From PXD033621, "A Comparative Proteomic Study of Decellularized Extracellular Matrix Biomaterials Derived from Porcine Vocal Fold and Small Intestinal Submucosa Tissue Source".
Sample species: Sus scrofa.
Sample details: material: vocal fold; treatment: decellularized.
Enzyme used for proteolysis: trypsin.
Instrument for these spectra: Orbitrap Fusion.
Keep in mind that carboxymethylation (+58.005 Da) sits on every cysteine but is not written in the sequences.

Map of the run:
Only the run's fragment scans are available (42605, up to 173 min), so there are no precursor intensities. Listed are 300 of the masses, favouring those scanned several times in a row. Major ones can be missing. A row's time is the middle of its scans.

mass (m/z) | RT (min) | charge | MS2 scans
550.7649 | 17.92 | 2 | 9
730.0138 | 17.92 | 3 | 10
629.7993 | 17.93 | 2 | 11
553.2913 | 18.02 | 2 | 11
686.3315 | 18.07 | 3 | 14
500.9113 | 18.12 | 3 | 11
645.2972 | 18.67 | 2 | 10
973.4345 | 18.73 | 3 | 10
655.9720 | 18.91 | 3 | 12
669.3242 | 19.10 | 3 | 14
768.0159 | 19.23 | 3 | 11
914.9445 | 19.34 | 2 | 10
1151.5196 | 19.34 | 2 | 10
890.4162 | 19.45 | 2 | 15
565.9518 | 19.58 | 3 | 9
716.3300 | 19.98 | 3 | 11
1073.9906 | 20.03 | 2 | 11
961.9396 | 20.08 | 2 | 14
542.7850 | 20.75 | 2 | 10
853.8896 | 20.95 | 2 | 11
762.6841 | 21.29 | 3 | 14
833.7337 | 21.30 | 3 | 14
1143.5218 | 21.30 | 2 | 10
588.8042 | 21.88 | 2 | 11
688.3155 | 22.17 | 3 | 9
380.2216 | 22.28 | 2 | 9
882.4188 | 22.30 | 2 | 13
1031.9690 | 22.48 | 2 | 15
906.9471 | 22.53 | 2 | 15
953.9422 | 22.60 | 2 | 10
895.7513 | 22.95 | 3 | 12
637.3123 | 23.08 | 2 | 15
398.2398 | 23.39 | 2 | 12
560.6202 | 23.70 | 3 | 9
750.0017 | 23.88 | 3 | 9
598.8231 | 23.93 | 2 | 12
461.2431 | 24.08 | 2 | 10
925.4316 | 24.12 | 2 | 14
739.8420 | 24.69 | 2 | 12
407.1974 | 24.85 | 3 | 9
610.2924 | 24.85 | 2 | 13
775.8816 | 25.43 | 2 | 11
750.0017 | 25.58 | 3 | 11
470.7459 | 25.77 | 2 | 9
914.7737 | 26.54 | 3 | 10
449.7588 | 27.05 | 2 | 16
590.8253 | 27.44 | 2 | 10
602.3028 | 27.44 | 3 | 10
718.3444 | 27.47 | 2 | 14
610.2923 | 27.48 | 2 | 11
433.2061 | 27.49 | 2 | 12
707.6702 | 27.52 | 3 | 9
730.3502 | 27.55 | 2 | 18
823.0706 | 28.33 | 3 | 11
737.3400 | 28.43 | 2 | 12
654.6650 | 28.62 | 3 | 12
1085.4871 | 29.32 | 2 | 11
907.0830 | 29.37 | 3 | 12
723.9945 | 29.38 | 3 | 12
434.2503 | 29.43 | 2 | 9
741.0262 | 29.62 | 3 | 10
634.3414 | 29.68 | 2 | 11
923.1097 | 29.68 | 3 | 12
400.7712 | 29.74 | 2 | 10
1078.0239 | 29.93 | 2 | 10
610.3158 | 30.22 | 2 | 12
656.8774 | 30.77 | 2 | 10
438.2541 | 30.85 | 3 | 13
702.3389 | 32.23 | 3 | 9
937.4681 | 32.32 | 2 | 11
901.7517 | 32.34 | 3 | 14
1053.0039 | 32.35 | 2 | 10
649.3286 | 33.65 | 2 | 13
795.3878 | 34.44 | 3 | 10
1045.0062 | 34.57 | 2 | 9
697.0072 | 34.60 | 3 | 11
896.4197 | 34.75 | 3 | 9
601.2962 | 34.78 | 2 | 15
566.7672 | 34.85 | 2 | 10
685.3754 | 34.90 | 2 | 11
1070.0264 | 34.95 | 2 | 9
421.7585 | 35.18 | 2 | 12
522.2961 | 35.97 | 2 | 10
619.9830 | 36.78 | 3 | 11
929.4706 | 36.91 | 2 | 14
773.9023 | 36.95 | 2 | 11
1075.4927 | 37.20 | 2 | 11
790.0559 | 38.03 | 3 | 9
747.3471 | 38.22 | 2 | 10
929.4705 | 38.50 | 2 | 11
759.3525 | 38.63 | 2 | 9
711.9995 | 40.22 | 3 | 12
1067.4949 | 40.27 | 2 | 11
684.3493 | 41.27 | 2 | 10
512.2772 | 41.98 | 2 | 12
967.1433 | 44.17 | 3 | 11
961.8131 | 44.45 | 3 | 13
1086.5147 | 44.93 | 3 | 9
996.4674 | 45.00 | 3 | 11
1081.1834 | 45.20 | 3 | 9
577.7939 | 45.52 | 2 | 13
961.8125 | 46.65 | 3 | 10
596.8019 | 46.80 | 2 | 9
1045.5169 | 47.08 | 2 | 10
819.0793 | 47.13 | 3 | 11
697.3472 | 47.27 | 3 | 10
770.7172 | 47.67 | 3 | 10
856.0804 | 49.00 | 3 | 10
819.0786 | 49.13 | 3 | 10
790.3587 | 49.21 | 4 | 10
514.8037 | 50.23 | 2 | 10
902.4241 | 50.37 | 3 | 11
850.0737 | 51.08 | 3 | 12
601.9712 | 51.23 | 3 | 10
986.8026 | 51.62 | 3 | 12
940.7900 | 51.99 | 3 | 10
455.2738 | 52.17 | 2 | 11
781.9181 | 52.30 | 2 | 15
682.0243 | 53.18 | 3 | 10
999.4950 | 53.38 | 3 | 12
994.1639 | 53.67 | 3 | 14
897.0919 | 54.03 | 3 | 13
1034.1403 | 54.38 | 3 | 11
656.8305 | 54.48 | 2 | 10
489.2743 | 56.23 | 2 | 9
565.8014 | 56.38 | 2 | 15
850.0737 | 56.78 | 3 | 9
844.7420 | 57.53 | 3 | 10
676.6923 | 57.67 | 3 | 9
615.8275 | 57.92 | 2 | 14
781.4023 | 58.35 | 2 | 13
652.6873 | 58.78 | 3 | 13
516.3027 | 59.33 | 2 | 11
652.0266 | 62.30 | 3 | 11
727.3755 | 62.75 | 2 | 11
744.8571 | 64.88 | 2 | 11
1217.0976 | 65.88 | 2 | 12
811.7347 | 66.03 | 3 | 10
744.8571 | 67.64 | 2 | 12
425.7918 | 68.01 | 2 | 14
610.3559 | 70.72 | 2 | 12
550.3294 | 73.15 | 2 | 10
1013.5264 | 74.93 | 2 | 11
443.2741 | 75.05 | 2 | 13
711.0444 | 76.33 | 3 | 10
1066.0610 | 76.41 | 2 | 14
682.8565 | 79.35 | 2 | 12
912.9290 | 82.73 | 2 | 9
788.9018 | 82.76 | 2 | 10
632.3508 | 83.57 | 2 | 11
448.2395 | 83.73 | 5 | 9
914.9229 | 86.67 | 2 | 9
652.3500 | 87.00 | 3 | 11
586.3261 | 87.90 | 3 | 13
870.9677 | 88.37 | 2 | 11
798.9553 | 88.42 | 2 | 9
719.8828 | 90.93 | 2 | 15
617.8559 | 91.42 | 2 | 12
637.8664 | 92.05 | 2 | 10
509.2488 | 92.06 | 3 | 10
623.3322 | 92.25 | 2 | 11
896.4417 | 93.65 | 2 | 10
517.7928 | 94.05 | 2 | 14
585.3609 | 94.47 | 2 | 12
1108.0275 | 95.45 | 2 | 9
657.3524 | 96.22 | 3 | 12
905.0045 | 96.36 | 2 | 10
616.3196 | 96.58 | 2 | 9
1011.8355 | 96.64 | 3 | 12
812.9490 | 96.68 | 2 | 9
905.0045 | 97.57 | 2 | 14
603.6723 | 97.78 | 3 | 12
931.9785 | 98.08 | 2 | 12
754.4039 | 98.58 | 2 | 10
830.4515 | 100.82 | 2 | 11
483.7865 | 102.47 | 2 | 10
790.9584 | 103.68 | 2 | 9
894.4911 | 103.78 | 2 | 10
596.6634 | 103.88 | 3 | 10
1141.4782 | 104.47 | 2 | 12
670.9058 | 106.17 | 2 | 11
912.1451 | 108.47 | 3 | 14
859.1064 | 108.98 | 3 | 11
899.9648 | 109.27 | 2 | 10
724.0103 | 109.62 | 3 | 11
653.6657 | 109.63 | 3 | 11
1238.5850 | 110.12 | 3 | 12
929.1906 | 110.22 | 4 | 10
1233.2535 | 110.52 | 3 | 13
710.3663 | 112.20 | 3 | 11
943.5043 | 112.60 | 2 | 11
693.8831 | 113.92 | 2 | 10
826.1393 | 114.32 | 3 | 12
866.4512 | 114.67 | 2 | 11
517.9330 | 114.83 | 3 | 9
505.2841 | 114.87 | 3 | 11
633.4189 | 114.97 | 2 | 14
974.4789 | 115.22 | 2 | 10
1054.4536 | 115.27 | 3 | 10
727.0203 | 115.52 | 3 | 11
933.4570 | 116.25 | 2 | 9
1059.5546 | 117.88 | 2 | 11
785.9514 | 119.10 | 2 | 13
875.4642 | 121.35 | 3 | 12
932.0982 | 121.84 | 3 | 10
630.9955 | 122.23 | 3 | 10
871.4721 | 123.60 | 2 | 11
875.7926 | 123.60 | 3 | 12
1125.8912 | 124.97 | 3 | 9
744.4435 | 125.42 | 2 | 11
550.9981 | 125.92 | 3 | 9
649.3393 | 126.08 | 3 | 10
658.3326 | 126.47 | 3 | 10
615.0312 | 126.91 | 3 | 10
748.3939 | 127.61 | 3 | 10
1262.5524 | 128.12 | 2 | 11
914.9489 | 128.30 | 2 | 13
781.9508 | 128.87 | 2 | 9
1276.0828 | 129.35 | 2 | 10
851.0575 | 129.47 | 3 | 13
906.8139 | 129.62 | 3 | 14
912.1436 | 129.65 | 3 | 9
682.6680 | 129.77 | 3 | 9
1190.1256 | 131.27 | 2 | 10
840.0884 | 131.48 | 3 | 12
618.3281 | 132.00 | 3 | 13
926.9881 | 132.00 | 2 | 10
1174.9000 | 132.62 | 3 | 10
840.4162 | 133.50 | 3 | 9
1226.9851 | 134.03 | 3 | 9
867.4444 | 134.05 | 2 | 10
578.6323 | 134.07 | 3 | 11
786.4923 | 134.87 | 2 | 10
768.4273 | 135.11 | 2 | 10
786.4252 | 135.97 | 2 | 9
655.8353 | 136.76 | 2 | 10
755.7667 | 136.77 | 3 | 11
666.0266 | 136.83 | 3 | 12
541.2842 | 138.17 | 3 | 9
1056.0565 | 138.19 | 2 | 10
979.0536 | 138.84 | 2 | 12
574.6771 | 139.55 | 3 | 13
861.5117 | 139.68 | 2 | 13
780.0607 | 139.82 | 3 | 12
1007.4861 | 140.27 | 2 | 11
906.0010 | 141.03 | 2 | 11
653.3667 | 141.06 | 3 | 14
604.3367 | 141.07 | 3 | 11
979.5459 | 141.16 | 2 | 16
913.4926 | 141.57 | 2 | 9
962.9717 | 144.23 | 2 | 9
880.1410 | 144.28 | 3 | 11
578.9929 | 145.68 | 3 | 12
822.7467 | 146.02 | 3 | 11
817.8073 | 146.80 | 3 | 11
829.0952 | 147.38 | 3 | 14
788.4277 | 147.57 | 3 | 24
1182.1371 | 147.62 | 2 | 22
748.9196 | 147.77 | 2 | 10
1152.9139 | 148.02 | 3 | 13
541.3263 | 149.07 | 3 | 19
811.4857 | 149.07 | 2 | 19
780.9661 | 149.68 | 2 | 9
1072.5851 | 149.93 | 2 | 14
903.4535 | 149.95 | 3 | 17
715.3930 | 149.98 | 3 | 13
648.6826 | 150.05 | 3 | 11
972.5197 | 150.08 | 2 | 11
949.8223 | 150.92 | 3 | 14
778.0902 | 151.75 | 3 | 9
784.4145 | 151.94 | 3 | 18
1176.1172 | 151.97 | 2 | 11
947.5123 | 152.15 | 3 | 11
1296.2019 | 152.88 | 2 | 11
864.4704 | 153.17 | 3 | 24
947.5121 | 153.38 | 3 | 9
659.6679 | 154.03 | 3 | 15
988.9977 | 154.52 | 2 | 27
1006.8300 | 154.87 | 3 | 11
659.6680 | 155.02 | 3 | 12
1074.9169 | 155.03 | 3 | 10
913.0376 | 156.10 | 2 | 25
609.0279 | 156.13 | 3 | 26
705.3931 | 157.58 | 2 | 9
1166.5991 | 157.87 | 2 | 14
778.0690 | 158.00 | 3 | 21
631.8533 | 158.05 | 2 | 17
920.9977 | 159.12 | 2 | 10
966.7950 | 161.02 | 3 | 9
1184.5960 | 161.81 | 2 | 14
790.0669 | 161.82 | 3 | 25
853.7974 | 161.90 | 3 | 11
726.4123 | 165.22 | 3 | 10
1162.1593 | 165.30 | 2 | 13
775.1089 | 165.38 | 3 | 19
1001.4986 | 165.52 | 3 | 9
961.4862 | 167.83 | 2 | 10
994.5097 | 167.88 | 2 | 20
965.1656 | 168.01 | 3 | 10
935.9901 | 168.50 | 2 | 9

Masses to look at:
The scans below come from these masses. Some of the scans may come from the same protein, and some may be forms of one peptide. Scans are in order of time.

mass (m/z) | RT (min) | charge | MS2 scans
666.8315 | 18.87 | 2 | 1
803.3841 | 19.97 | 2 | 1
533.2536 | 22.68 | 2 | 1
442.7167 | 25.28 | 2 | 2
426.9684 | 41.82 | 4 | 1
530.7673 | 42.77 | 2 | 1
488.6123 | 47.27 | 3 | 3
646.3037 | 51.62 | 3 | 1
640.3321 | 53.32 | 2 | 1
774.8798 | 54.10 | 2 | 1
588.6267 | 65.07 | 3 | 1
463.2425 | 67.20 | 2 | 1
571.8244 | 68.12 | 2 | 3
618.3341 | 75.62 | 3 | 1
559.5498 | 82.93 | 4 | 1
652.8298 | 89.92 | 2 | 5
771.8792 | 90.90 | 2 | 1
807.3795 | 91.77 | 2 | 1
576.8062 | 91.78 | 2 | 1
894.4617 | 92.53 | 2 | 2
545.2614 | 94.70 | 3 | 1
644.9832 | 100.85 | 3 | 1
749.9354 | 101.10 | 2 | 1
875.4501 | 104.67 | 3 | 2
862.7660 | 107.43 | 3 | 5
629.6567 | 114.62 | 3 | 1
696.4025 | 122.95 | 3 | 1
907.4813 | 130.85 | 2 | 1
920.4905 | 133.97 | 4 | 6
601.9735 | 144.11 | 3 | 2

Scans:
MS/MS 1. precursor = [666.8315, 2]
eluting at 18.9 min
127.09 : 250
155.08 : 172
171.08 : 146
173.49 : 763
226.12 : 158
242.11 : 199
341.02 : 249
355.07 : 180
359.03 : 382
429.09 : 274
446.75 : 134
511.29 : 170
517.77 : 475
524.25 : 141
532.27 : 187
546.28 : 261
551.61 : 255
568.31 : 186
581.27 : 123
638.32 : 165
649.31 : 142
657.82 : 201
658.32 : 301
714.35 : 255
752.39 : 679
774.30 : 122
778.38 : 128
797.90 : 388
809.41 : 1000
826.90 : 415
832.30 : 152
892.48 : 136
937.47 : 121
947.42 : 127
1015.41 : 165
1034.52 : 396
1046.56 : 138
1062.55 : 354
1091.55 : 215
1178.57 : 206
Candidates, best first: unknown

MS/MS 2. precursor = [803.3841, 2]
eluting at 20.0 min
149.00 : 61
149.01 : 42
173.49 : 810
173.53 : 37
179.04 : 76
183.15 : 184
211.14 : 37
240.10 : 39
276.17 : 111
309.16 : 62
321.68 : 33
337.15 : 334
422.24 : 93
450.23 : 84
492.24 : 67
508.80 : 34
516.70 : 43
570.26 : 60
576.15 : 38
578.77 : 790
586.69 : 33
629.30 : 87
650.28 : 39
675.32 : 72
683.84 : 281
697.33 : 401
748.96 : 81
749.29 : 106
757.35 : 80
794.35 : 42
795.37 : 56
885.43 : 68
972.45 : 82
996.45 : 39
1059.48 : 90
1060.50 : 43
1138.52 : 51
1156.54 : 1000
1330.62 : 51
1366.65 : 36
Candidates, best first:
1. (pyro)-QQPLPSSQQHSETR (99%)
What each peak is: 1156.54 = y10+ | 578.77 = y10++ | 337.15 = b3+ | 683.84 = y12++ | 183.15 = PL-CO internal | 276.17 = y2+ | 422.24 = a4+ | 1059.48 = y9+ | 629.30 = y5+ | 450.23 = b4+ | 972.45 = y8+ | 675.32 = y12-NH3++ | 885.43 = y7+ | 492.24 = y4+ | 309.16 = a3+ | 570.26 = y10-NH3++ | 1138.52 = y10-H2O+ | 1330.62 = b12+ | 240.10 = b2+ | 211.14 = PL internal

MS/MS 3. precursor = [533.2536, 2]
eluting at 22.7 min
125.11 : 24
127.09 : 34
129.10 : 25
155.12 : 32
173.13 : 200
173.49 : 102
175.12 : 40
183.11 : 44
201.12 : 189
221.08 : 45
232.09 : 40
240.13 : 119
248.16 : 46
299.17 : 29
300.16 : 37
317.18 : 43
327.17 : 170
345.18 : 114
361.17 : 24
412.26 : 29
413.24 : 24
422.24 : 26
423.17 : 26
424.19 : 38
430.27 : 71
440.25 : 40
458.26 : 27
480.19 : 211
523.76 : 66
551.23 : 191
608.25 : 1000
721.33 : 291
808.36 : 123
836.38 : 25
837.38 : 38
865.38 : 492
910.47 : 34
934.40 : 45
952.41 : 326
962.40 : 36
Candidates, best first:
1. LSGSLGAGSCR (99%)
What each peak is: 608.25 = y6+ | 865.38 = y9+ | 952.41 = y10+ | 721.33 = y7+ | 480.19 = y4+ | 173.13 = a2+ | 551.23 = y5+ | 201.12 = b2+ | 327.17 = b4-H2O+ | 808.36 = y8+ | 240.13 = b3-H2O+ | 345.18 = b4+ | 430.27 = a5+ | 934.40 = y10-H2O+ | 183.11 = b2-H2O+ | 317.18 = a4+ | 175.12 = y1+ | 440.25 = b5-H2O+ | 232.09 = SGS internal | 424.19 = y9-H2O++ | 299.17 = LGAG internal | 458.26 = b5+ | 423.17 = y3+ | 361.17 = y7++

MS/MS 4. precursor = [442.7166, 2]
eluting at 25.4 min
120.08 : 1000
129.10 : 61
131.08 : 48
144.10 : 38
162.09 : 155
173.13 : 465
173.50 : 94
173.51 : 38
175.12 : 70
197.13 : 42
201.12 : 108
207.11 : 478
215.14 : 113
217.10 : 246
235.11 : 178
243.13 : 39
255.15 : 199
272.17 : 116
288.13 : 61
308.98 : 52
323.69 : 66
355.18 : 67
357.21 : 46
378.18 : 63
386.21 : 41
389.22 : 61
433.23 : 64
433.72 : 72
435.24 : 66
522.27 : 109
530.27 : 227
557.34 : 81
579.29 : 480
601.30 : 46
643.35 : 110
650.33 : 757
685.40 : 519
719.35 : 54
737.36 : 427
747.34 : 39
Candidates, best first:
1. FSAGSYPR (99%)
What each peak is: 120.08 = immonium F | 650.33 = y6+ | 579.29 = y5+ | 207.11 = a2+ | 737.36 = y7+ | 217.10 = b2-H2O+ | 255.15 = y2-NH3+ | 235.11 = b2+ | 272.17 = y2+ | 522.27 = y4+ | 175.12 = y1+ | 435.24 = y3+ | 288.13 = b3-H2O+ | 719.35 = y7-H2O+

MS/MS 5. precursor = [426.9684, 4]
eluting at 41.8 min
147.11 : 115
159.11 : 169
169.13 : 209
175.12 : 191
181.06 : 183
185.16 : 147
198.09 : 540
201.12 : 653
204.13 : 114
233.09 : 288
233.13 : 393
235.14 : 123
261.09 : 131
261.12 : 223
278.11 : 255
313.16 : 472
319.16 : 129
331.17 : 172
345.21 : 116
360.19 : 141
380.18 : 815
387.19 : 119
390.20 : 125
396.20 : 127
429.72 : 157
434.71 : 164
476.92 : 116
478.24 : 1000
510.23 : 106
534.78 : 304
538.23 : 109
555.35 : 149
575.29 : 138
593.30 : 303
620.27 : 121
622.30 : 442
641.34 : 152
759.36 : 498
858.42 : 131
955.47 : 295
Candidates, best first:
1. YNPYVLPVHCTGKR (99%)
What each peak is: 478.24 = y8++ | 380.18 = y6++ | 759.36 = y6+ | 622.30 = y5+ | 233.13 = PY-CO internal | 534.78 = y9++ | 955.47 = y8+ | 278.11 = b2+ | 261.12 = PY internal | 175.12 = y1+ | 429.72 = y7++ | 360.19 = PYV internal | 858.42 = y7+ | 261.09 = b2-NH3+ | 319.16 = y8+++ | 620.27 = b5-NH3+ | 538.23 = b4+ | 510.23 = a4+

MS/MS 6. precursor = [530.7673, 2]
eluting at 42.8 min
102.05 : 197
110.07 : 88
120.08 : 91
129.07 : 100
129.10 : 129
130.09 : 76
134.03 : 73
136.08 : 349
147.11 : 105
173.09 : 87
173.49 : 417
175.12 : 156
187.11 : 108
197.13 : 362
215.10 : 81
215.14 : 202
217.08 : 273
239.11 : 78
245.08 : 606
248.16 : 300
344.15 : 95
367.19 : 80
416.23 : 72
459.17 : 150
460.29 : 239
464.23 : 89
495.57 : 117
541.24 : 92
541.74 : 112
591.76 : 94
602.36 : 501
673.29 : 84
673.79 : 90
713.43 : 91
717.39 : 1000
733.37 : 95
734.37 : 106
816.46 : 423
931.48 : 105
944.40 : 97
Candidates, best first:
1. EDVDEGKIR (99%)
What each peak is: 717.39 = y6+ | 245.08 = b2+ | 602.36 = y5+ | 816.46 = y7+ | 217.08 = a2+ | 102.05 = a1+ | 175.12 = y1+ | 459.17 = b4+ | 187.11 = DV-CO internal | 931.48 = y8+ | 344.15 = b3+ | 215.10 = DV internal

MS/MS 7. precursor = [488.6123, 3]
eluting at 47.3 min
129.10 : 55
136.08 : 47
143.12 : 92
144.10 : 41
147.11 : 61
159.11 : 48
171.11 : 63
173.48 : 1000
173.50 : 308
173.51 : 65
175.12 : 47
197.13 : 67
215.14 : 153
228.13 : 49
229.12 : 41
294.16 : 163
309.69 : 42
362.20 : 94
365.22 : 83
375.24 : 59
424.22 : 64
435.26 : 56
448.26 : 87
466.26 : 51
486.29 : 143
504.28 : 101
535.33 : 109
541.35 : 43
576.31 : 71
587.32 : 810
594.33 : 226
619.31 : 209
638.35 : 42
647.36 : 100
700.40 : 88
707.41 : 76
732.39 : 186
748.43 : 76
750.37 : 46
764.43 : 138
Candidates, best first:
1. VAPPGLTQIPQSQK (99%)
What each peak is: 587.32 = y5+ | 594.33 = PPGLTQ internal | 294.16 = y5++ | 764.43 = b8+ | 535.33 = b6+ | 647.36 = y12++ | 362.20 = y3+ | 143.12 = a2+ | 700.40 = y6+ | 365.22 = b4+ | 171.11 = b2+ | 147.11 = y1+ | 129.10 = y1-H2O+ | 466.26 = PPGLT internal | 638.35 = y12-H2O++

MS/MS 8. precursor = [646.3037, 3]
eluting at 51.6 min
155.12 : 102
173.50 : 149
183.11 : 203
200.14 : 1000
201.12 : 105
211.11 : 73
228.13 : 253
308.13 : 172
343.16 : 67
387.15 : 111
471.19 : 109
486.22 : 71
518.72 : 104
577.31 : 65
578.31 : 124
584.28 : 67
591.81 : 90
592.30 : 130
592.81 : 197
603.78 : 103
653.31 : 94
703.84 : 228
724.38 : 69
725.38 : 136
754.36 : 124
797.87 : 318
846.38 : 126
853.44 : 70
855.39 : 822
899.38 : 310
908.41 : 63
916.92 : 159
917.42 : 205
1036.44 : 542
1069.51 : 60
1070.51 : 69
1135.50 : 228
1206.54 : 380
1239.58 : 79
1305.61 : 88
Candidates, best first:
1. NLDSTTVAVHGEEIYCK (99%)
What each peak is: 200.14 = a2+ | 855.39 = y15++ | 1036.44 = y8+ | 1206.54 = y10+ | 797.87 = y14++ | 899.38 = y7+ | 228.13 = b2+ | 1135.50 = y9+ | 703.84 = y12++ | 183.11 = TV-H2O internal | 308.13 = y2+ | 846.38 = y15-H2O++ | 754.36 = y13++ | 471.19 = y3+ | 201.12 = TV internal | 518.72 = y8++ | 603.78 = y10++ | 653.31 = y11++ | 1305.61 = y11+ | 211.11 = b2-NH3+ | 343.16 = b3+ | 584.28 = y4+

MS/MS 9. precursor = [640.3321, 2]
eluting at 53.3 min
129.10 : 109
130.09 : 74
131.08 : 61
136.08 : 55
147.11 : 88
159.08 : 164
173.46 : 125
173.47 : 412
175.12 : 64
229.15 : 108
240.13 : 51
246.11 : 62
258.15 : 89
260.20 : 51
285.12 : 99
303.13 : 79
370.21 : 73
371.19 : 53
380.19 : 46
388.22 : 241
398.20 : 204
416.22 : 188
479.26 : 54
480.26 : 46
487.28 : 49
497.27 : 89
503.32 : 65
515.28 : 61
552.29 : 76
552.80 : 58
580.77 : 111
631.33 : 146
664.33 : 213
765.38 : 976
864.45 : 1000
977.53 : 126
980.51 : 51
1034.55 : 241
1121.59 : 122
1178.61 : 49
Candidates, best first:
1. TGSGLVTCGSVLK (99%)
What each peak is: 864.45 = y8+ | 765.38 = y7+ | 388.22 = a5+ | 1034.55 = y10+ | 664.33 = y6+ | 398.20 = b5-H2O+ | 416.22 = b5+ | 159.08 = b2+ | 631.33 = precursor-H2O++ | 977.53 = y9+ | 1121.59 = y11+ | 129.10 = y1-H2O+ | 285.12 = b4-H2O+ | 497.27 = b6-H2O+ | 258.15 = SGL internal | 147.11 = y1+ | 303.13 = b4+ | 552.29 = y11-H2O++ | 130.09 = y1-NH3+ | 503.32 = y5+ | 246.11 = b3+ | 131.08 = a2+ | 515.28 = b6+ | 240.13 = SGL-H2O internal | 260.20 = y2+ | 1178.61 = y12+

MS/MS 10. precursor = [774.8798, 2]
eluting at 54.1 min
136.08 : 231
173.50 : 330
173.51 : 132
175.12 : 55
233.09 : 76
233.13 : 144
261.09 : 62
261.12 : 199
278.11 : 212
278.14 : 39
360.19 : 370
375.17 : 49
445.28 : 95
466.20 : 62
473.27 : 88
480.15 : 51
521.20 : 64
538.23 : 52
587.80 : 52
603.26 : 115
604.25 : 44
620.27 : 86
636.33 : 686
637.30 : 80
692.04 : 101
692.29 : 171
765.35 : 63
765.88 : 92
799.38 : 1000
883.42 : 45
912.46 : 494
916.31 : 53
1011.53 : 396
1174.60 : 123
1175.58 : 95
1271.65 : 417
Relative to scan 5, this peptide measures about 156.10 Da lighter. Shared peaks include scan 5's b2+ and b4+. Moved by the same mass: scan 5's y5+ to 466.20 (y4+ here), y6+ to 603.26 (y5+ here), y8+ to 799.38 (y7+ here).
Candidates, best first:
1. YNPYVLPVHCTGK (99%)
What each peak is: 799.38 = y7+ | 636.33 = y11++ | 912.46 = y8+ | 1271.65 = y11+ | 1011.53 = y9+ | 360.19 = PYV internal | 136.08 = immonium Y | 278.11 = b2+ | 261.12 = PY internal | 233.13 = PY-CO internal | 1174.60 = y10+ | 603.26 = y5+ | 765.88 = precursor-H2O++ | 620.27 = b5-NH3+ | 637.30 = b5+ | 521.20 = b4-NH3+ | 466.20 = y4+ | 261.09 = b2-NH3+ | 538.23 = b4+ | 587.80 = y10++ | 375.17 = b3+

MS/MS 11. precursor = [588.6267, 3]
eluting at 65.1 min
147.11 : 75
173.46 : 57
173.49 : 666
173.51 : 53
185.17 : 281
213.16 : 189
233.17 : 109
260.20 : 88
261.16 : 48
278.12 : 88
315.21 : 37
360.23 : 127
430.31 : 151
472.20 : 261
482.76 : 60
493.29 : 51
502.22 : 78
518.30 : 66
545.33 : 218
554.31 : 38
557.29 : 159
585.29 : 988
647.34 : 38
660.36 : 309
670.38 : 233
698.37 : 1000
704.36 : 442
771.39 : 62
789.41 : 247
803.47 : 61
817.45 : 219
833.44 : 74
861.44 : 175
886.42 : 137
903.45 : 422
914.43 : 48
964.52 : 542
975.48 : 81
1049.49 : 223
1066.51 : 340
Candidates, best first:
1. RGPCIIYNEDN(deam)GIIK (99%)
What each peak is: 698.37 = b6+ | 585.29 = b5+ | 903.45 = y8+ | 1066.51 = y9+ | 660.36 = y6+ | 472.20 = b4+ | 789.41 = y7+ | 670.38 = a6+ | 1049.49 = y9-NH3+ | 545.33 = y5+ | 861.44 = b7+ | 557.29 = a5+ | 430.31 = y4+ | 886.42 = y8-NH3+ | 260.20 = y2+ | 278.12 = YN internal | 975.48 = b8+ | 147.11 = y1+ | 833.44 = a7+ | 771.39 = y7-H2O+

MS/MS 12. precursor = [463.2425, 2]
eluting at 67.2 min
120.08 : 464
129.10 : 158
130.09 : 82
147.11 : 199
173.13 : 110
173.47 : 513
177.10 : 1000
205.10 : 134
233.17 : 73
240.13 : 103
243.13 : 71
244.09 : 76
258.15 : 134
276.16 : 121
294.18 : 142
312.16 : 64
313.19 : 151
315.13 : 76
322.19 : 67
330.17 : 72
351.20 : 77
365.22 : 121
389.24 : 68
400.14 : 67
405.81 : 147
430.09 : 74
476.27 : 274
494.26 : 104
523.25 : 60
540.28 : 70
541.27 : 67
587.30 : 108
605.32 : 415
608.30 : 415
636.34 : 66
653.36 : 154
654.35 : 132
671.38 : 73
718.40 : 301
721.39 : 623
Candidates, best first:
1. GFLNEAFK (99%)
What each peak is: 177.10 = a2+ | 721.39 = y6+ | 120.08 = immonium F | 608.30 = y5+ | 147.11 = y1+ | 129.10 = y1-H2O+ | 294.18 = y2+ | 205.10 = b2+ | 365.22 = y3+ | 494.26 = y4+ | 130.09 = y1-NH3+ | 244.09 = NE internal | 315.13 = NEA internal
Apparently also in the isolation window: QKVDSLLESLEK, charge 3, m/z 463.59; its peaks: 276.16 = y2+ | 389.24 = y3+ | 476.27 = y4+ | 605.32 = y5+ | 671.38 = b6+ | 718.40 = y6+

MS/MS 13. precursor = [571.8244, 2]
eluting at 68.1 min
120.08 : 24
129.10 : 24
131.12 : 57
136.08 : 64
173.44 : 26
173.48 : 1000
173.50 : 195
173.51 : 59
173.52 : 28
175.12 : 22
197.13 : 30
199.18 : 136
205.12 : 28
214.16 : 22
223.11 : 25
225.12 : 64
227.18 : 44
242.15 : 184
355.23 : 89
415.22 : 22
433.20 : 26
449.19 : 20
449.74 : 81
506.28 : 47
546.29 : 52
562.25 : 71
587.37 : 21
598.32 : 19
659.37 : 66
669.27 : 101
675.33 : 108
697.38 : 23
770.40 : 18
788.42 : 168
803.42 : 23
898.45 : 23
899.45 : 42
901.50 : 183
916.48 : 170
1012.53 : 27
Candidates, best first:
1. LIQLLEEER (99%)
What each peak is: 916.48 = y7+ | 788.42 = y6+ | 199.18 = a2+ | 675.33 = y5+ | 355.23 = b3+ | 449.74 = y7-H2O++ | 562.25 = y4+ | 506.28 = y8-H2O++ | 227.18 = b2+ | 899.45 = y7-NH3+ | 1012.53 = y8-NH3+ | 433.20 = y3+ | 175.12 = y1+ | 770.40 = y6-H2O+

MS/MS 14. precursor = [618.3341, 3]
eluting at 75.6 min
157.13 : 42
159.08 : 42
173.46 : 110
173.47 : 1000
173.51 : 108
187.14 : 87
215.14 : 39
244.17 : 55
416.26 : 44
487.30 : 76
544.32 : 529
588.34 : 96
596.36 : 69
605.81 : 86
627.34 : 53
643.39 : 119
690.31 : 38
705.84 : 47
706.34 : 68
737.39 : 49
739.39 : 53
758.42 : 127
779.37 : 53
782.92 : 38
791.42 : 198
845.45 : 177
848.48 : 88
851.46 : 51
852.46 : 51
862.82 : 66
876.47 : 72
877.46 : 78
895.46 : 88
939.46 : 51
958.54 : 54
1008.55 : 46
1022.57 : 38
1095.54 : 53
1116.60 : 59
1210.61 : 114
Candidates, best first:
1. TGLSQLHSALSDVGAIQR (99%)
What each peak is: 544.32 = y5+ | 791.42 = y15++ | 845.45 = y8+ | 758.42 = y7+ | 643.39 = y6+ | 1210.61 = b12+ | 895.46 = b9+ | 605.81 = b12++ | 877.46 = b9-H2O+ | 487.30 = y4+ | 876.47 = y17++ | 1116.60 = y11+ | 244.17 = a3+ | 958.54 = y9+ | 739.39 = y14-NH3++ | 627.34 = y12++ | 737.39 = b7+ | 1008.55 = b10+ | 416.26 = y3+ | 159.08 = b2+ | 782.92 = y15-NH3++

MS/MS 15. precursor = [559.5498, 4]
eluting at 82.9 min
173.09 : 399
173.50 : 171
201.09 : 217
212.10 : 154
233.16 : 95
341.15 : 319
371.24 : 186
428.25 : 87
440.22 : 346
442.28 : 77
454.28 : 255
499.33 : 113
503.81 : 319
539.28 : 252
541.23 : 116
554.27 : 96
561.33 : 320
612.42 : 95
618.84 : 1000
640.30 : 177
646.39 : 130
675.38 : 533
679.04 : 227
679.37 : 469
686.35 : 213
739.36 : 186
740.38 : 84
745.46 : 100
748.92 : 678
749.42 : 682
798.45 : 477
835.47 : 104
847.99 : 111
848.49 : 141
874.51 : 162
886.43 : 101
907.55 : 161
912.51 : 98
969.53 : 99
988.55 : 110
Candidates, best first:
1. AEPNEVVFLDDVGTHLKPVR (99%)
What each peak is: 618.84 = y11++ | 749.42 = y13++ M+1 | 748.92 = y13++ | 675.38 = y12++ | 798.45 = y14++ | 679.37 = y18+++ M+1 | 173.09 = a2+ | 440.22 = PNEV internal | 561.33 = y10++ | 341.15 = EPN internal | 503.81 = y9++ | 454.28 = y8++ | 539.28 = PNEVV internal | 679.04 = y18+++ | 201.09 = b2+ | 686.35 = PNEVVF internal | 371.24 = y3+ | 739.36 = b7+ | 640.30 = b6+ | 907.55 = y8+ | 212.10 = PN internal | 848.49 = y15++ M+1 | 541.23 = b5+ | 499.33 = y4+ | 847.99 = y15++ | 886.43 = b8+ | 969.53 = y17++ | 912.51 = y16++ | 612.42 = y5+

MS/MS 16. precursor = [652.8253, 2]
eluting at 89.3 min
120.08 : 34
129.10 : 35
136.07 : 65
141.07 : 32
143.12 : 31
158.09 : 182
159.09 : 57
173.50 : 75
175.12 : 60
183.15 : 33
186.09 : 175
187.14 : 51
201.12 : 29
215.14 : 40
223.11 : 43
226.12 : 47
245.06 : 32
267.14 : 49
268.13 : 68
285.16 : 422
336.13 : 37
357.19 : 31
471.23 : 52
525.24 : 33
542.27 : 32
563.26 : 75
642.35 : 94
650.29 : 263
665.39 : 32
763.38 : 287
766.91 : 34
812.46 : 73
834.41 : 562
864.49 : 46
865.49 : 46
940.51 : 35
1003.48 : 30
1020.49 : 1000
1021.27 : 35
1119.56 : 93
Candidates, best first:
1. NAVWALSNLCR (99%)
What each peak is: 1020.49 = y8+ | 834.41 = y7+ | 285.16 = b3+ | 763.38 = y6+ | 650.29 = y5+ | 158.09 = a2+ | 186.09 = b2+ | 1119.56 = y9+ | 563.26 = y4+ | 268.13 = b3-NH3+ | 175.12 = y1+ | 159.09 = immonium W | 471.23 = b4+ | 267.14 = b3-H2O+ | 336.13 = y2+ | 525.24 = b5-NH3+ | 542.27 = b5+ | 201.12 = LS internal

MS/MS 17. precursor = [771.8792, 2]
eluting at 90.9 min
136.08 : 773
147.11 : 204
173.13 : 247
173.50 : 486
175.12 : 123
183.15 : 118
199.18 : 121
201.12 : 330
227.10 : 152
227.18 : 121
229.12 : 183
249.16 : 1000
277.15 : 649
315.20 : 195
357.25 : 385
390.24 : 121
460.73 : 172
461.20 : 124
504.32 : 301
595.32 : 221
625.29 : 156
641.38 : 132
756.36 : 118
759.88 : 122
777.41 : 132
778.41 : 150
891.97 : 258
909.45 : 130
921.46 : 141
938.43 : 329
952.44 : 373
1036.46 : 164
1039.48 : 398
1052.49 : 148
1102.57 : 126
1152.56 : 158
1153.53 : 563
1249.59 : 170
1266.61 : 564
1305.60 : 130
Candidates, best first:
1. YLLNTCGTDFPIK (99%)
What each peak is: 249.16 = a2+ | 136.08 = immonium Y | 277.15 = b2+ | 1266.61 = y11+ | 1153.53 = y10+ | 1039.48 = y9+ | 357.25 = y3+ | 938.43 = y8+ | 504.32 = y4+ | 147.11 = y1+ | 1249.59 = y11-NH3+ | 625.29 = y11-NH3++ | 777.41 = y7+ | 461.20 = y8-NH3++ | 390.24 = b3+ | 227.18 = LL internal | 199.18 = LL-CO internal

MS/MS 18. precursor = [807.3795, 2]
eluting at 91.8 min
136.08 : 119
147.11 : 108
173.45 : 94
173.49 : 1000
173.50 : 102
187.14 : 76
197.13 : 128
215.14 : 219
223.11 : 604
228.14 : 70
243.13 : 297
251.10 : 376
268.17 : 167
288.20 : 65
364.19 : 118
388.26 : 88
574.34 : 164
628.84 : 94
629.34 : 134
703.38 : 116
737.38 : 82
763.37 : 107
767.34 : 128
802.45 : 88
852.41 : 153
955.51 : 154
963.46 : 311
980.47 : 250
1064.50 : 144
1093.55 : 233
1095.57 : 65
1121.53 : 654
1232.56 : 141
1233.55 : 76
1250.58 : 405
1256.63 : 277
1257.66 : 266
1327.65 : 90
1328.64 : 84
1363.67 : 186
Candidates, best first:
1. SYLEGTCVEWLQK (99%)
What each peak is: 1121.53 = y9+ | 223.11 = a2+ | 1250.58 = y10+ | 251.10 = b2+ | 963.46 = y7+ | 243.13 = LE internal | 1363.67 = y11+ | 574.34 = y4+ | 1064.50 = y8+ | 1232.56 = y10-H2O+ | 136.08 = immonium Y | 364.19 = b3+ | 703.38 = y5+ | 147.11 = y1+ | 388.26 = y3+ | 802.45 = y6+ | 1233.55 = y10-NH3+
Apparently also in the isolation window: ITAAYLQDIENAYK, charge 2, m/z 806.91; its peaks: 215.14 = b2+ | 852.41 = y7+ | 980.47 = y8+ | 1093.55 = y9+ | 1327.65 = y11+

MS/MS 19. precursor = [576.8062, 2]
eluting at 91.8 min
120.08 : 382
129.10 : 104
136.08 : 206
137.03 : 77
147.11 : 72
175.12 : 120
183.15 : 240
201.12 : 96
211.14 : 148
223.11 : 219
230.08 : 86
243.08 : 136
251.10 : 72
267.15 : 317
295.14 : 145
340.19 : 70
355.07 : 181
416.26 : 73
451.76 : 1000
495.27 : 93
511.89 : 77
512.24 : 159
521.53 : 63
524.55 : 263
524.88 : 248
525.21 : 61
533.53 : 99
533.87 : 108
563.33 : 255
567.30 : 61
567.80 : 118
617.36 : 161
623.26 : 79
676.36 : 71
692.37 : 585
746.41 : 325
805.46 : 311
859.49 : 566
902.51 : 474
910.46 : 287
Candidates, best first:
1. YSPLEFLQR (99%)
What each peak is: 451.76 = y7++ | 692.37 = y5+ | 902.51 = y7+ | 120.08 = immonium F | 805.46 = y6+ | 563.33 = y4+ | 183.15 = PL-CO internal | 223.11 = a2+ | 136.08 = immonium Y | 211.14 = PL internal | 175.12 = y1+ | 567.80 = precursor-H2O++ | 495.27 = y8++ | 416.26 = y3+ | 251.10 = b2+ | 340.19 = PLE internal

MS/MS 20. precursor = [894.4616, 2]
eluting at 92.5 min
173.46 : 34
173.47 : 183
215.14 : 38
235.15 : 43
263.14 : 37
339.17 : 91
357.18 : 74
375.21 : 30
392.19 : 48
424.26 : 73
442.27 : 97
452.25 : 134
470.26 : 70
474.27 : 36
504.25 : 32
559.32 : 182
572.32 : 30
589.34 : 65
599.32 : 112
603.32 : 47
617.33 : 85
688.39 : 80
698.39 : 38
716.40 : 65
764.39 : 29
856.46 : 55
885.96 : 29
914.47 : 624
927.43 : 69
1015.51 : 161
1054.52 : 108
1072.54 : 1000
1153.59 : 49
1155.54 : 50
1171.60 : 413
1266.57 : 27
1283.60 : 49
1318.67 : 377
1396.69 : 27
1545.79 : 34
Candidates, best first:
1. ELGGLFVGTPEEPSLSR (99%)
What each peak is: 1072.54 = y10+ | 914.47 = y8+ | 1171.60 = y11+ | 1318.67 = y12+ | 559.32 = y5+ | 1015.51 = y9+ | 452.25 = b5-H2O+ | 599.32 = b6-H2O+ | 1054.52 = y10-H2O+ | 442.27 = a5+ | 339.17 = b4-H2O+ | 617.33 = b6+ | 357.18 = b4+ | 470.26 = b5+ | 716.40 = b7+ | 589.34 = a6+ | 856.46 = b9-H2O+ | 1153.59 = y11-H2O+ | 698.39 = b7-H2O+ | 215.14 = a2+ | 375.21 = GGLF internal | 885.96 = precursor-NH3++

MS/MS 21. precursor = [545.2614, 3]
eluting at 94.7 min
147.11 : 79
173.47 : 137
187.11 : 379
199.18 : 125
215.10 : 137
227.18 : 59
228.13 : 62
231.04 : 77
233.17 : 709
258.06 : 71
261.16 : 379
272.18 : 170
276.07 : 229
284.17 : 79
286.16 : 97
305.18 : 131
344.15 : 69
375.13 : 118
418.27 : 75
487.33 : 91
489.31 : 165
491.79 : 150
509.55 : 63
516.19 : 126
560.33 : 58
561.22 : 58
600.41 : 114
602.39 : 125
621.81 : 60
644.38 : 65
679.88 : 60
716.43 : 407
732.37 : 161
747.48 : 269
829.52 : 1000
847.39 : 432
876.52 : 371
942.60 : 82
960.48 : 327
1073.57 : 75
Candidates, best first:
1. CNVWILDGDLYHK (99%)
What each peak is: 847.39 = y7+ | 960.48 = y8+ | 276.07 = b2+ | 732.37 = y6+ | 375.13 = b3+ | 147.11 = y1+ | 284.17 = y2+ | 1073.57 = y9+ | 258.06 = b2-H2O+ | 621.81 = y10-NH3++ | 560.33 = y4+ | 561.22 = b4+
Apparently also in the isolation window: FLLNLAIASK, charge 2, m/z 545.34; its peaks: 261.16 = b2+ | 305.18 = y3+ | 418.27 = y4+ | 489.31 = y5+ | 602.39 = y6+ | 716.43 = y7+ | 829.52 = y8+ | 942.60 = y9+

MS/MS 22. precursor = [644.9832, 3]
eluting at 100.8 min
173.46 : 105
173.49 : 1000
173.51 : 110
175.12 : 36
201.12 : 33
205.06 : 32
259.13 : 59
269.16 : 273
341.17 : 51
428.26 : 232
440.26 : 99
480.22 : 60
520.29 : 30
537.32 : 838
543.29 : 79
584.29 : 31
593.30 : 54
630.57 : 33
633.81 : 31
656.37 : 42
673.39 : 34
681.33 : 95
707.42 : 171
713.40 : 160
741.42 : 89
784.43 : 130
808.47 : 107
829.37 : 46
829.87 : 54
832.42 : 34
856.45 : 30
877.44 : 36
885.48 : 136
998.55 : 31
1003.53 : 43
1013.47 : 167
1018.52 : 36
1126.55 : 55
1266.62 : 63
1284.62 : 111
Candidates, best first:
1. ACGDSTLTQITAGLDPVGR (90%)
What each peak is: 428.26 = y4+ | 713.40 = y7+ | 885.48 = y9+ | 784.43 = y8+ | 543.29 = y5+ | 656.37 = y6+ | 175.12 = y1+ | 205.06 = a2+
Apparently also in the isolation window: DNHLLGTFDLTGIPPAPR, charge 3, m/z 645.34; its peaks: 440.26 = y4+ | 480.22 = b4+ | 537.32 = y5+ | 593.30 = b5+ | 707.42 = y7+ | 808.47 = y8+ | 1013.47 = b9+ | 1126.55 = b10+ | 1284.62 = b12+

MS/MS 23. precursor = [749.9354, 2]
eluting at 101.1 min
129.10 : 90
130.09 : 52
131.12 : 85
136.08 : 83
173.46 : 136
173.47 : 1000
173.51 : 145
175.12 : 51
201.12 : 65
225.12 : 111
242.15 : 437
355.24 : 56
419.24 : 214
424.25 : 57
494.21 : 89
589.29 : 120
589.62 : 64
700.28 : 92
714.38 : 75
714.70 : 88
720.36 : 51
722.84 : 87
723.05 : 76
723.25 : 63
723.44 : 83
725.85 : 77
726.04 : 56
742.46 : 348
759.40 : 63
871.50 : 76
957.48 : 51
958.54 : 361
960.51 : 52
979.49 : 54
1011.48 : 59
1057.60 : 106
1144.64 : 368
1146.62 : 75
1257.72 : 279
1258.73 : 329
Candidates, best first:
1. IQISVSEPIIPFR (99%)
What each peak is: 242.15 = b2+ | 1144.64 = y10+ | 958.54 = y8+ | 742.46 = y6+ | 1258.73 = y11+ M+1 | 1257.72 = y11+ | 419.24 = y3+ | 225.12 = b2-NH3+ | 1057.60 = y9+ | 871.50 = y7+ | 201.12 = IS internal | 424.25 = b4-H2O+ | 355.24 = b3+ | 175.12 = y1+

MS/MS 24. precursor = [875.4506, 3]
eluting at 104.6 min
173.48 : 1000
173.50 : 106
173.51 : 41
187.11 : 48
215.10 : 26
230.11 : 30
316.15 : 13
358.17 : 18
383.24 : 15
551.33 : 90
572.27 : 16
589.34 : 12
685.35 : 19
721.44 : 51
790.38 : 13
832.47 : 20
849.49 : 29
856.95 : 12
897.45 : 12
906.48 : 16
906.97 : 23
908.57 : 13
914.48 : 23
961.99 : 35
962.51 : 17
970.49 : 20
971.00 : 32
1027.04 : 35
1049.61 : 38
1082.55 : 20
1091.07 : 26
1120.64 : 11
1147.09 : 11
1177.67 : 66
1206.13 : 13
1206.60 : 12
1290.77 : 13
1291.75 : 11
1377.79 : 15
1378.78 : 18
Candidates, best first:
1. DVTQQLQTTCASLGASLQGLPAHVK (99%)
What each peak is: 551.33 = y5+ | 1177.67 = y12+ | 721.44 = y7+ | 187.11 = a2+ | 1049.61 = y10+ | 961.99 = y19-NH3++ | 1027.04 = y20++ | 971.00 = y19++ M+1 | 849.49 = y8+ | 215.10 = b2+ | 1091.07 = y21++ | 1082.55 = y21-NH3++ | 970.49 = y19++ | 832.47 = y8-NH3+ | 685.35 = b6+ | 358.17 = TQQ internal | 906.48 = y18++ | 572.27 = b5+ | 383.24 = y3+ | 1377.79 = y14+ | 316.15 = b3+ | 1290.77 = y13+ | 897.45 = b8-NH3+ | 589.34 = y12++ | 1120.64 = y11+

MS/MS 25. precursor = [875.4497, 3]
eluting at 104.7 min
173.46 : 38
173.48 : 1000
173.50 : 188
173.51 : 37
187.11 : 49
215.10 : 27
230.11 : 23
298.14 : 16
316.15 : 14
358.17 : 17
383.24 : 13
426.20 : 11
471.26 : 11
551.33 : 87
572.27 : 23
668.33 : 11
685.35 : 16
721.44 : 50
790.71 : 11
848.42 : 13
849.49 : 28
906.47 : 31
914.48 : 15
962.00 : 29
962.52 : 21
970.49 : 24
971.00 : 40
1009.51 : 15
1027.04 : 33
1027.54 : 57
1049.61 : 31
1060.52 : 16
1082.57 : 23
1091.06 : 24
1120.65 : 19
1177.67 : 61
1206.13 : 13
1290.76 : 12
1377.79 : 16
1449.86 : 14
Same precursor as scan 24 and at about the same time. Recurring here: that scan's y11+, y12+, y13+, y14+, y18++, y19++, y20++ and y21++.
Candidates, best first:
1. DVTQQLQTTCASLGASLQGLPAHVK (99%)
What each peak is: 551.33 = y5+ | 1177.67 = y12+ | 1027.54 = y20++ M+1 | 721.44 = y7+ | 187.11 = a2+ | 971.00 = y19++ M+1 | 1027.04 = y20++ | 1049.61 = y10+ | 906.47 = y18++ | 962.00 = y19-NH3++ | 849.49 = y8+ | 215.10 = b2+ | 1091.06 = y21++ | 970.49 = y19++ | 572.27 = b5+ | 1082.57 = y21-NH3++ | 1120.65 = y11+ | 358.17 = TQQ internal | 1377.79 = y14+ | 298.14 = b3-H2O+ | 685.35 = b6+ | 316.15 = b3+ | 383.24 = y3+ | 1290.76 = y13+ | 668.33 = b6-NH3+ | 471.26 = TQQL internal | 426.20 = b4-H2O+

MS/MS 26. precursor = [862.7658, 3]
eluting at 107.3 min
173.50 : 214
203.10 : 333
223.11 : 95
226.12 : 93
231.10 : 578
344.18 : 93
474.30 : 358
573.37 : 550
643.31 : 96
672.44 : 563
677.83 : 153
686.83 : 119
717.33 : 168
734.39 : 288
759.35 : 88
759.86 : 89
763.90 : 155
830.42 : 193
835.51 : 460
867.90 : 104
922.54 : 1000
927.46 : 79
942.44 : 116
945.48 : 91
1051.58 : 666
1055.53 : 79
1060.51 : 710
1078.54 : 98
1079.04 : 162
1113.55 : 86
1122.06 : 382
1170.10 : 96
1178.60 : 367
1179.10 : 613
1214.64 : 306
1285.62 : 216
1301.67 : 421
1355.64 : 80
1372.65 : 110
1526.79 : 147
Candidates, best first:
1. TEISFRPNDPQSYESYVVSIVR (99%)
What each peak is: 922.54 = y8+ | 1060.51 = b9+ | 1051.58 = y9+ | 1179.10 = y20++ M+1 | 231.10 = b2+ | 672.44 = y6+ | 573.37 = y5+ | 835.51 = y7+ | 1301.67 = y11+ | 1122.06 = y19++ | 1178.60 = y20++ | 474.30 = y4+ | 203.10 = a2+ | 1214.64 = y10+ | 734.39 = b6+ | 1285.62 = b11+ | 1079.04 = y18++ M+1 | 763.90 = y13++ | 677.83 = b12-H2O++ | 1526.79 = y13+ | 686.83 = b12++ | 1372.65 = b12+ | 1078.54 = y18++ | 643.31 = b11++ | 1170.10 = y20-NH3++ | 226.12 = PQ internal | 344.18 = b3+ | 945.48 = b8+ | 759.86 = b13-H2O++ M+1 | 759.35 = b13-H2O++ | 1113.55 = y19-NH3++ | 927.46 = b8-H2O+

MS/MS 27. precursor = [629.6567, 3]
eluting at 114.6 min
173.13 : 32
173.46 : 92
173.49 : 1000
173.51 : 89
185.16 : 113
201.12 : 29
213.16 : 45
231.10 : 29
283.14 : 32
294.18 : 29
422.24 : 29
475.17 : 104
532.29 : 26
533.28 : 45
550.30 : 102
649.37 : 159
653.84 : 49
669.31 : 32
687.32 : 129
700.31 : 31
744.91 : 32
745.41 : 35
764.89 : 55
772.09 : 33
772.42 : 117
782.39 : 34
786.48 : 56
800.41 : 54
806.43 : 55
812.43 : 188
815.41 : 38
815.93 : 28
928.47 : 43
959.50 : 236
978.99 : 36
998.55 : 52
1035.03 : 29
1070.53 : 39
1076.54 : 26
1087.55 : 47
Candidates, best first:
1. LVTEEDIQFYVQQFK (99%)
What each peak is: 959.50 = y7+ | 812.43 = y6+ | 649.37 = y5+ | 687.32 = b6+ | 772.42 = a7+ | 185.16 = a2+ | 475.17 = TEED internal | 550.30 = y4+ | 800.41 = b7+ | 1087.55 = y8+ | 533.28 = y4-NH3+ | 213.16 = b2+ | 928.47 = b8+ | 1070.53 = y8-NH3+ | 782.39 = b7-H2O+ | 669.31 = b6-H2O+ | 294.18 = y2+ | 422.24 = y3+ | 532.29 = y4-H2O+

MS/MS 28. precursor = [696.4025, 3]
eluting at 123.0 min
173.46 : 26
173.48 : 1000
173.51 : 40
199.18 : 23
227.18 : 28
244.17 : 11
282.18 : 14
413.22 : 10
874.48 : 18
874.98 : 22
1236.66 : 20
Candidates, best first:
1. ILIPALMVTAENDLVLHPK (60%)
What each peak is: 227.18 = b2+ | 199.18 = a2+ | 874.98 = y16++ M+1 | 1236.66 = y11+ | 874.48 = y16++ | 244.17 = y2+

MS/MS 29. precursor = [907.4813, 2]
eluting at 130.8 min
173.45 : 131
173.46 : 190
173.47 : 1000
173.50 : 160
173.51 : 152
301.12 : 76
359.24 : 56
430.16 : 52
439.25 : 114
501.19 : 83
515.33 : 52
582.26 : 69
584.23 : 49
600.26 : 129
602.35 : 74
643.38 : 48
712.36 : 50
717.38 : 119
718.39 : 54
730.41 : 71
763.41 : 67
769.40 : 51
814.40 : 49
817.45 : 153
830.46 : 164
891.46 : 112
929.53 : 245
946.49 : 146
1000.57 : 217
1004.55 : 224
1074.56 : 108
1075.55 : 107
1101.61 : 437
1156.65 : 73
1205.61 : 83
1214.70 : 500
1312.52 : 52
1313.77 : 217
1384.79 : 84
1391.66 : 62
Candidates, best first:
1. GDQEAVITAVLDNLEVK (99%)
What each peak is: 1214.70 = y11+ | 1101.61 = y10+ | 929.53 = y8+ | 1000.57 = y9+ | 1313.77 = y12+ | 830.46 = y7+ | 600.26 = b6+ | 717.38 = y6+ | 1384.79 = y13+ | 501.19 = b5+ | 301.12 = b3+ | 602.35 = y5+ | 582.26 = b6-H2O+ | 430.16 = b4+ | 814.40 = b8+
Apparently also in the isolation window: DAVHVLQQLPLLDAMQESSQGVLAR, charge 3, m/z 906.81; its peaks: 359.24 = y3+ | 515.33 = y5+ | 763.41 = b7+ | 817.45 = y8+ | 891.46 = b8+ | 946.49 = y9+ | 1004.55 = b9+ | 1074.56 = y10+ | 1391.66 = y13+

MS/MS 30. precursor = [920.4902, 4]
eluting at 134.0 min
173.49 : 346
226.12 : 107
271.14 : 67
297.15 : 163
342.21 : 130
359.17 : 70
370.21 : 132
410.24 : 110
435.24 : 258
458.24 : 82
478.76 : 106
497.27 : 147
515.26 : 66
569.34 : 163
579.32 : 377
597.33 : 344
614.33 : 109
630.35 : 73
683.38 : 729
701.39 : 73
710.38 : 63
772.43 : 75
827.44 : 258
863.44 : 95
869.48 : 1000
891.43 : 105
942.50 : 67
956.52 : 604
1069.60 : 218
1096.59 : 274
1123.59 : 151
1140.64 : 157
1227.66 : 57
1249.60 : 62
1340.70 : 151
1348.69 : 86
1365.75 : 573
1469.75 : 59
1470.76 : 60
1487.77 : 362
Candidates, best first: no peptide assigned

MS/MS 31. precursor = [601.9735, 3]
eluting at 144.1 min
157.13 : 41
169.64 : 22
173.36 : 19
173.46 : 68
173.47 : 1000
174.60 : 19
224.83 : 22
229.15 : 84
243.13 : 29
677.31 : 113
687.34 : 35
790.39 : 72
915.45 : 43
Candidates, best first:
1. AIIEEMLDVLEQSEGK (90%)
What each peak is: 677.31 = y6+ | 790.39 = y7+ | 915.45 = b8+ | 157.13 = a2+ | 687.34 = b6+

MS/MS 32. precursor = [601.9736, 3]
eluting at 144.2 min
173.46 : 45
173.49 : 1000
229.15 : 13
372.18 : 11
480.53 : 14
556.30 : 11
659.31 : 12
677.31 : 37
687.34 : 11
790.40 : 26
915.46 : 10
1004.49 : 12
The same precursor as scan 31 and at about the same time. Recurring here: scan 31's b6+, b8+, y6+ and y7+.
Candidates, best first:
1. AIIEEMLDVLEQSEGK (90%)
What each peak is: 677.31 = y6+ | 790.40 = y7+ | 1004.49 = y9+ | 659.31 = y6-H2O+ | 687.34 = b6+ | 556.30 = b5+ | 915.46 = b8+

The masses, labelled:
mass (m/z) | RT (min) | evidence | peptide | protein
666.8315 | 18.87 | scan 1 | unknown | -
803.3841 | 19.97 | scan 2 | (pyro)-QQPLPSSQQHSETR | Ubiquinone biosynthesis protein (A0A8D1WYD6)
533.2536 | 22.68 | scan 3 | LSGSLGAGSCR | Keratin, type I cytoskeletal 17 (A0A8D1JAB0) (or a close relative)
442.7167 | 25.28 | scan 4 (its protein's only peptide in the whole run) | FSAGSYPR | Syncollin (A0A8D0Q5S0) (rests on one peptide)
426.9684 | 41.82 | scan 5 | YNPYVLPVHCTGKR | ATP1B1
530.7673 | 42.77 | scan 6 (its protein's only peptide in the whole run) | EDVDEGKIR | CHD8 (rests on one peptide)
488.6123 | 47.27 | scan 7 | VAPPGLTQIPQSQK | ATP1B1
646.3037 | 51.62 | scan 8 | NLDSTTVAVHGEEIYCK | CSRP1
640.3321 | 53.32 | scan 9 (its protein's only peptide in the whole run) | TGSGLVTCGSVLK | SDF2L1 (rests on one peptide)
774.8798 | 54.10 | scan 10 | YNPYVLPVHCTGK | ATP1B1
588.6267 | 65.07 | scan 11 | RGPCIIYNEDN(deam)GIIK | RPL4
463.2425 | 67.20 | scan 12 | GFLNEAFK | EPHX2
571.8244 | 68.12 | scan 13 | LIQLLEEER | SHTN1
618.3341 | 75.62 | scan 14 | TGLSQLHSALSDVGAIQR | Exocyst complex component 3 (A0A480TWD4)
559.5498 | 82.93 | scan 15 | AEPNEVVFLDDVGTHLKPVR | EPHX2
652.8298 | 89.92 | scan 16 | NAVWALSNLCR | KPNA6
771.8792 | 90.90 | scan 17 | YLLNTCGTDFPIK | GCNT3
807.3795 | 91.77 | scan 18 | SYLEGTCVEWLQK | SLA-2
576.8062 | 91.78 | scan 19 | YSPLEFLQR | EFL1
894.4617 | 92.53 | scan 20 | ELGGLFVGTPEEPSLSR | EPHX2
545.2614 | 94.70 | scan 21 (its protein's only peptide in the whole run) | CNVWILDGDLYHK | DYNC1LI2 (rests on one peptide)
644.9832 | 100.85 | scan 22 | ACGDSTLTQITAGLDPVGR | Guanine nucleotide-binding protein G(I)/G(S)/G(T) subunit beta-2 (A0A480ZG01)
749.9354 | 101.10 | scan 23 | IQISVSEPIIPFR | EFL1
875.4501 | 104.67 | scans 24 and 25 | DVTQQLQTTCASLGASLQGLPAHVK | PLIN3
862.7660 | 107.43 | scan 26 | TEISFRPNDPQSYESYVVSIVR | ATP1B1
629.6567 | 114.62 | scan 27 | LVTEEDIQFYVQQFK | EPHX2
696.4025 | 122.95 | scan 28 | ILIPALMVTAENDLVLHPK (uncertain) | EPHX2, if the peptide is right
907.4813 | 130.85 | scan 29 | GDQEAVITAVLDNLEVK | GCNT3
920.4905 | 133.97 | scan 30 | unknown | -
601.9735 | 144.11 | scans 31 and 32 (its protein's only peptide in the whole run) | AIIEEMLDVLEQSEGK | PGPEP1 (rests on one peptide)

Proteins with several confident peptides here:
- Scans 5, 7, 10 and 26: 4 peptides of Sodium/potassium-transporting ATPase subunit beta-1 (ATP1B1, P05027). These scans cover residues 72-107 and 204-217 of its 303 residues.
- Scans 12, 15, 20 and 27: 4 peptides of Bifunctional epoxide hydrolase 2 (EPHX2, Q6Q2C2). These scans cover residues 35-42, 175-194 and 424-455 of its 555 residues. Scan 28 may belong here too.
- Scans 17 and 29: 2 peptides of Beta-1,3-galactosyl-O-glycosyl-glycoprotein beta-1,6-N-acetylglucosaminyltransferase 3 (GCNT3, A0A4X1TNM9). These scans cover residues 98-114 and 244-256 of its 459 residues.
- Scans 19 and 23: 2 peptides of Elongation factor-like GTPase 1 (EFL1, A0A4X1UPX5). These scans cover residues 521-529 and 673-685 of its 1120 residues.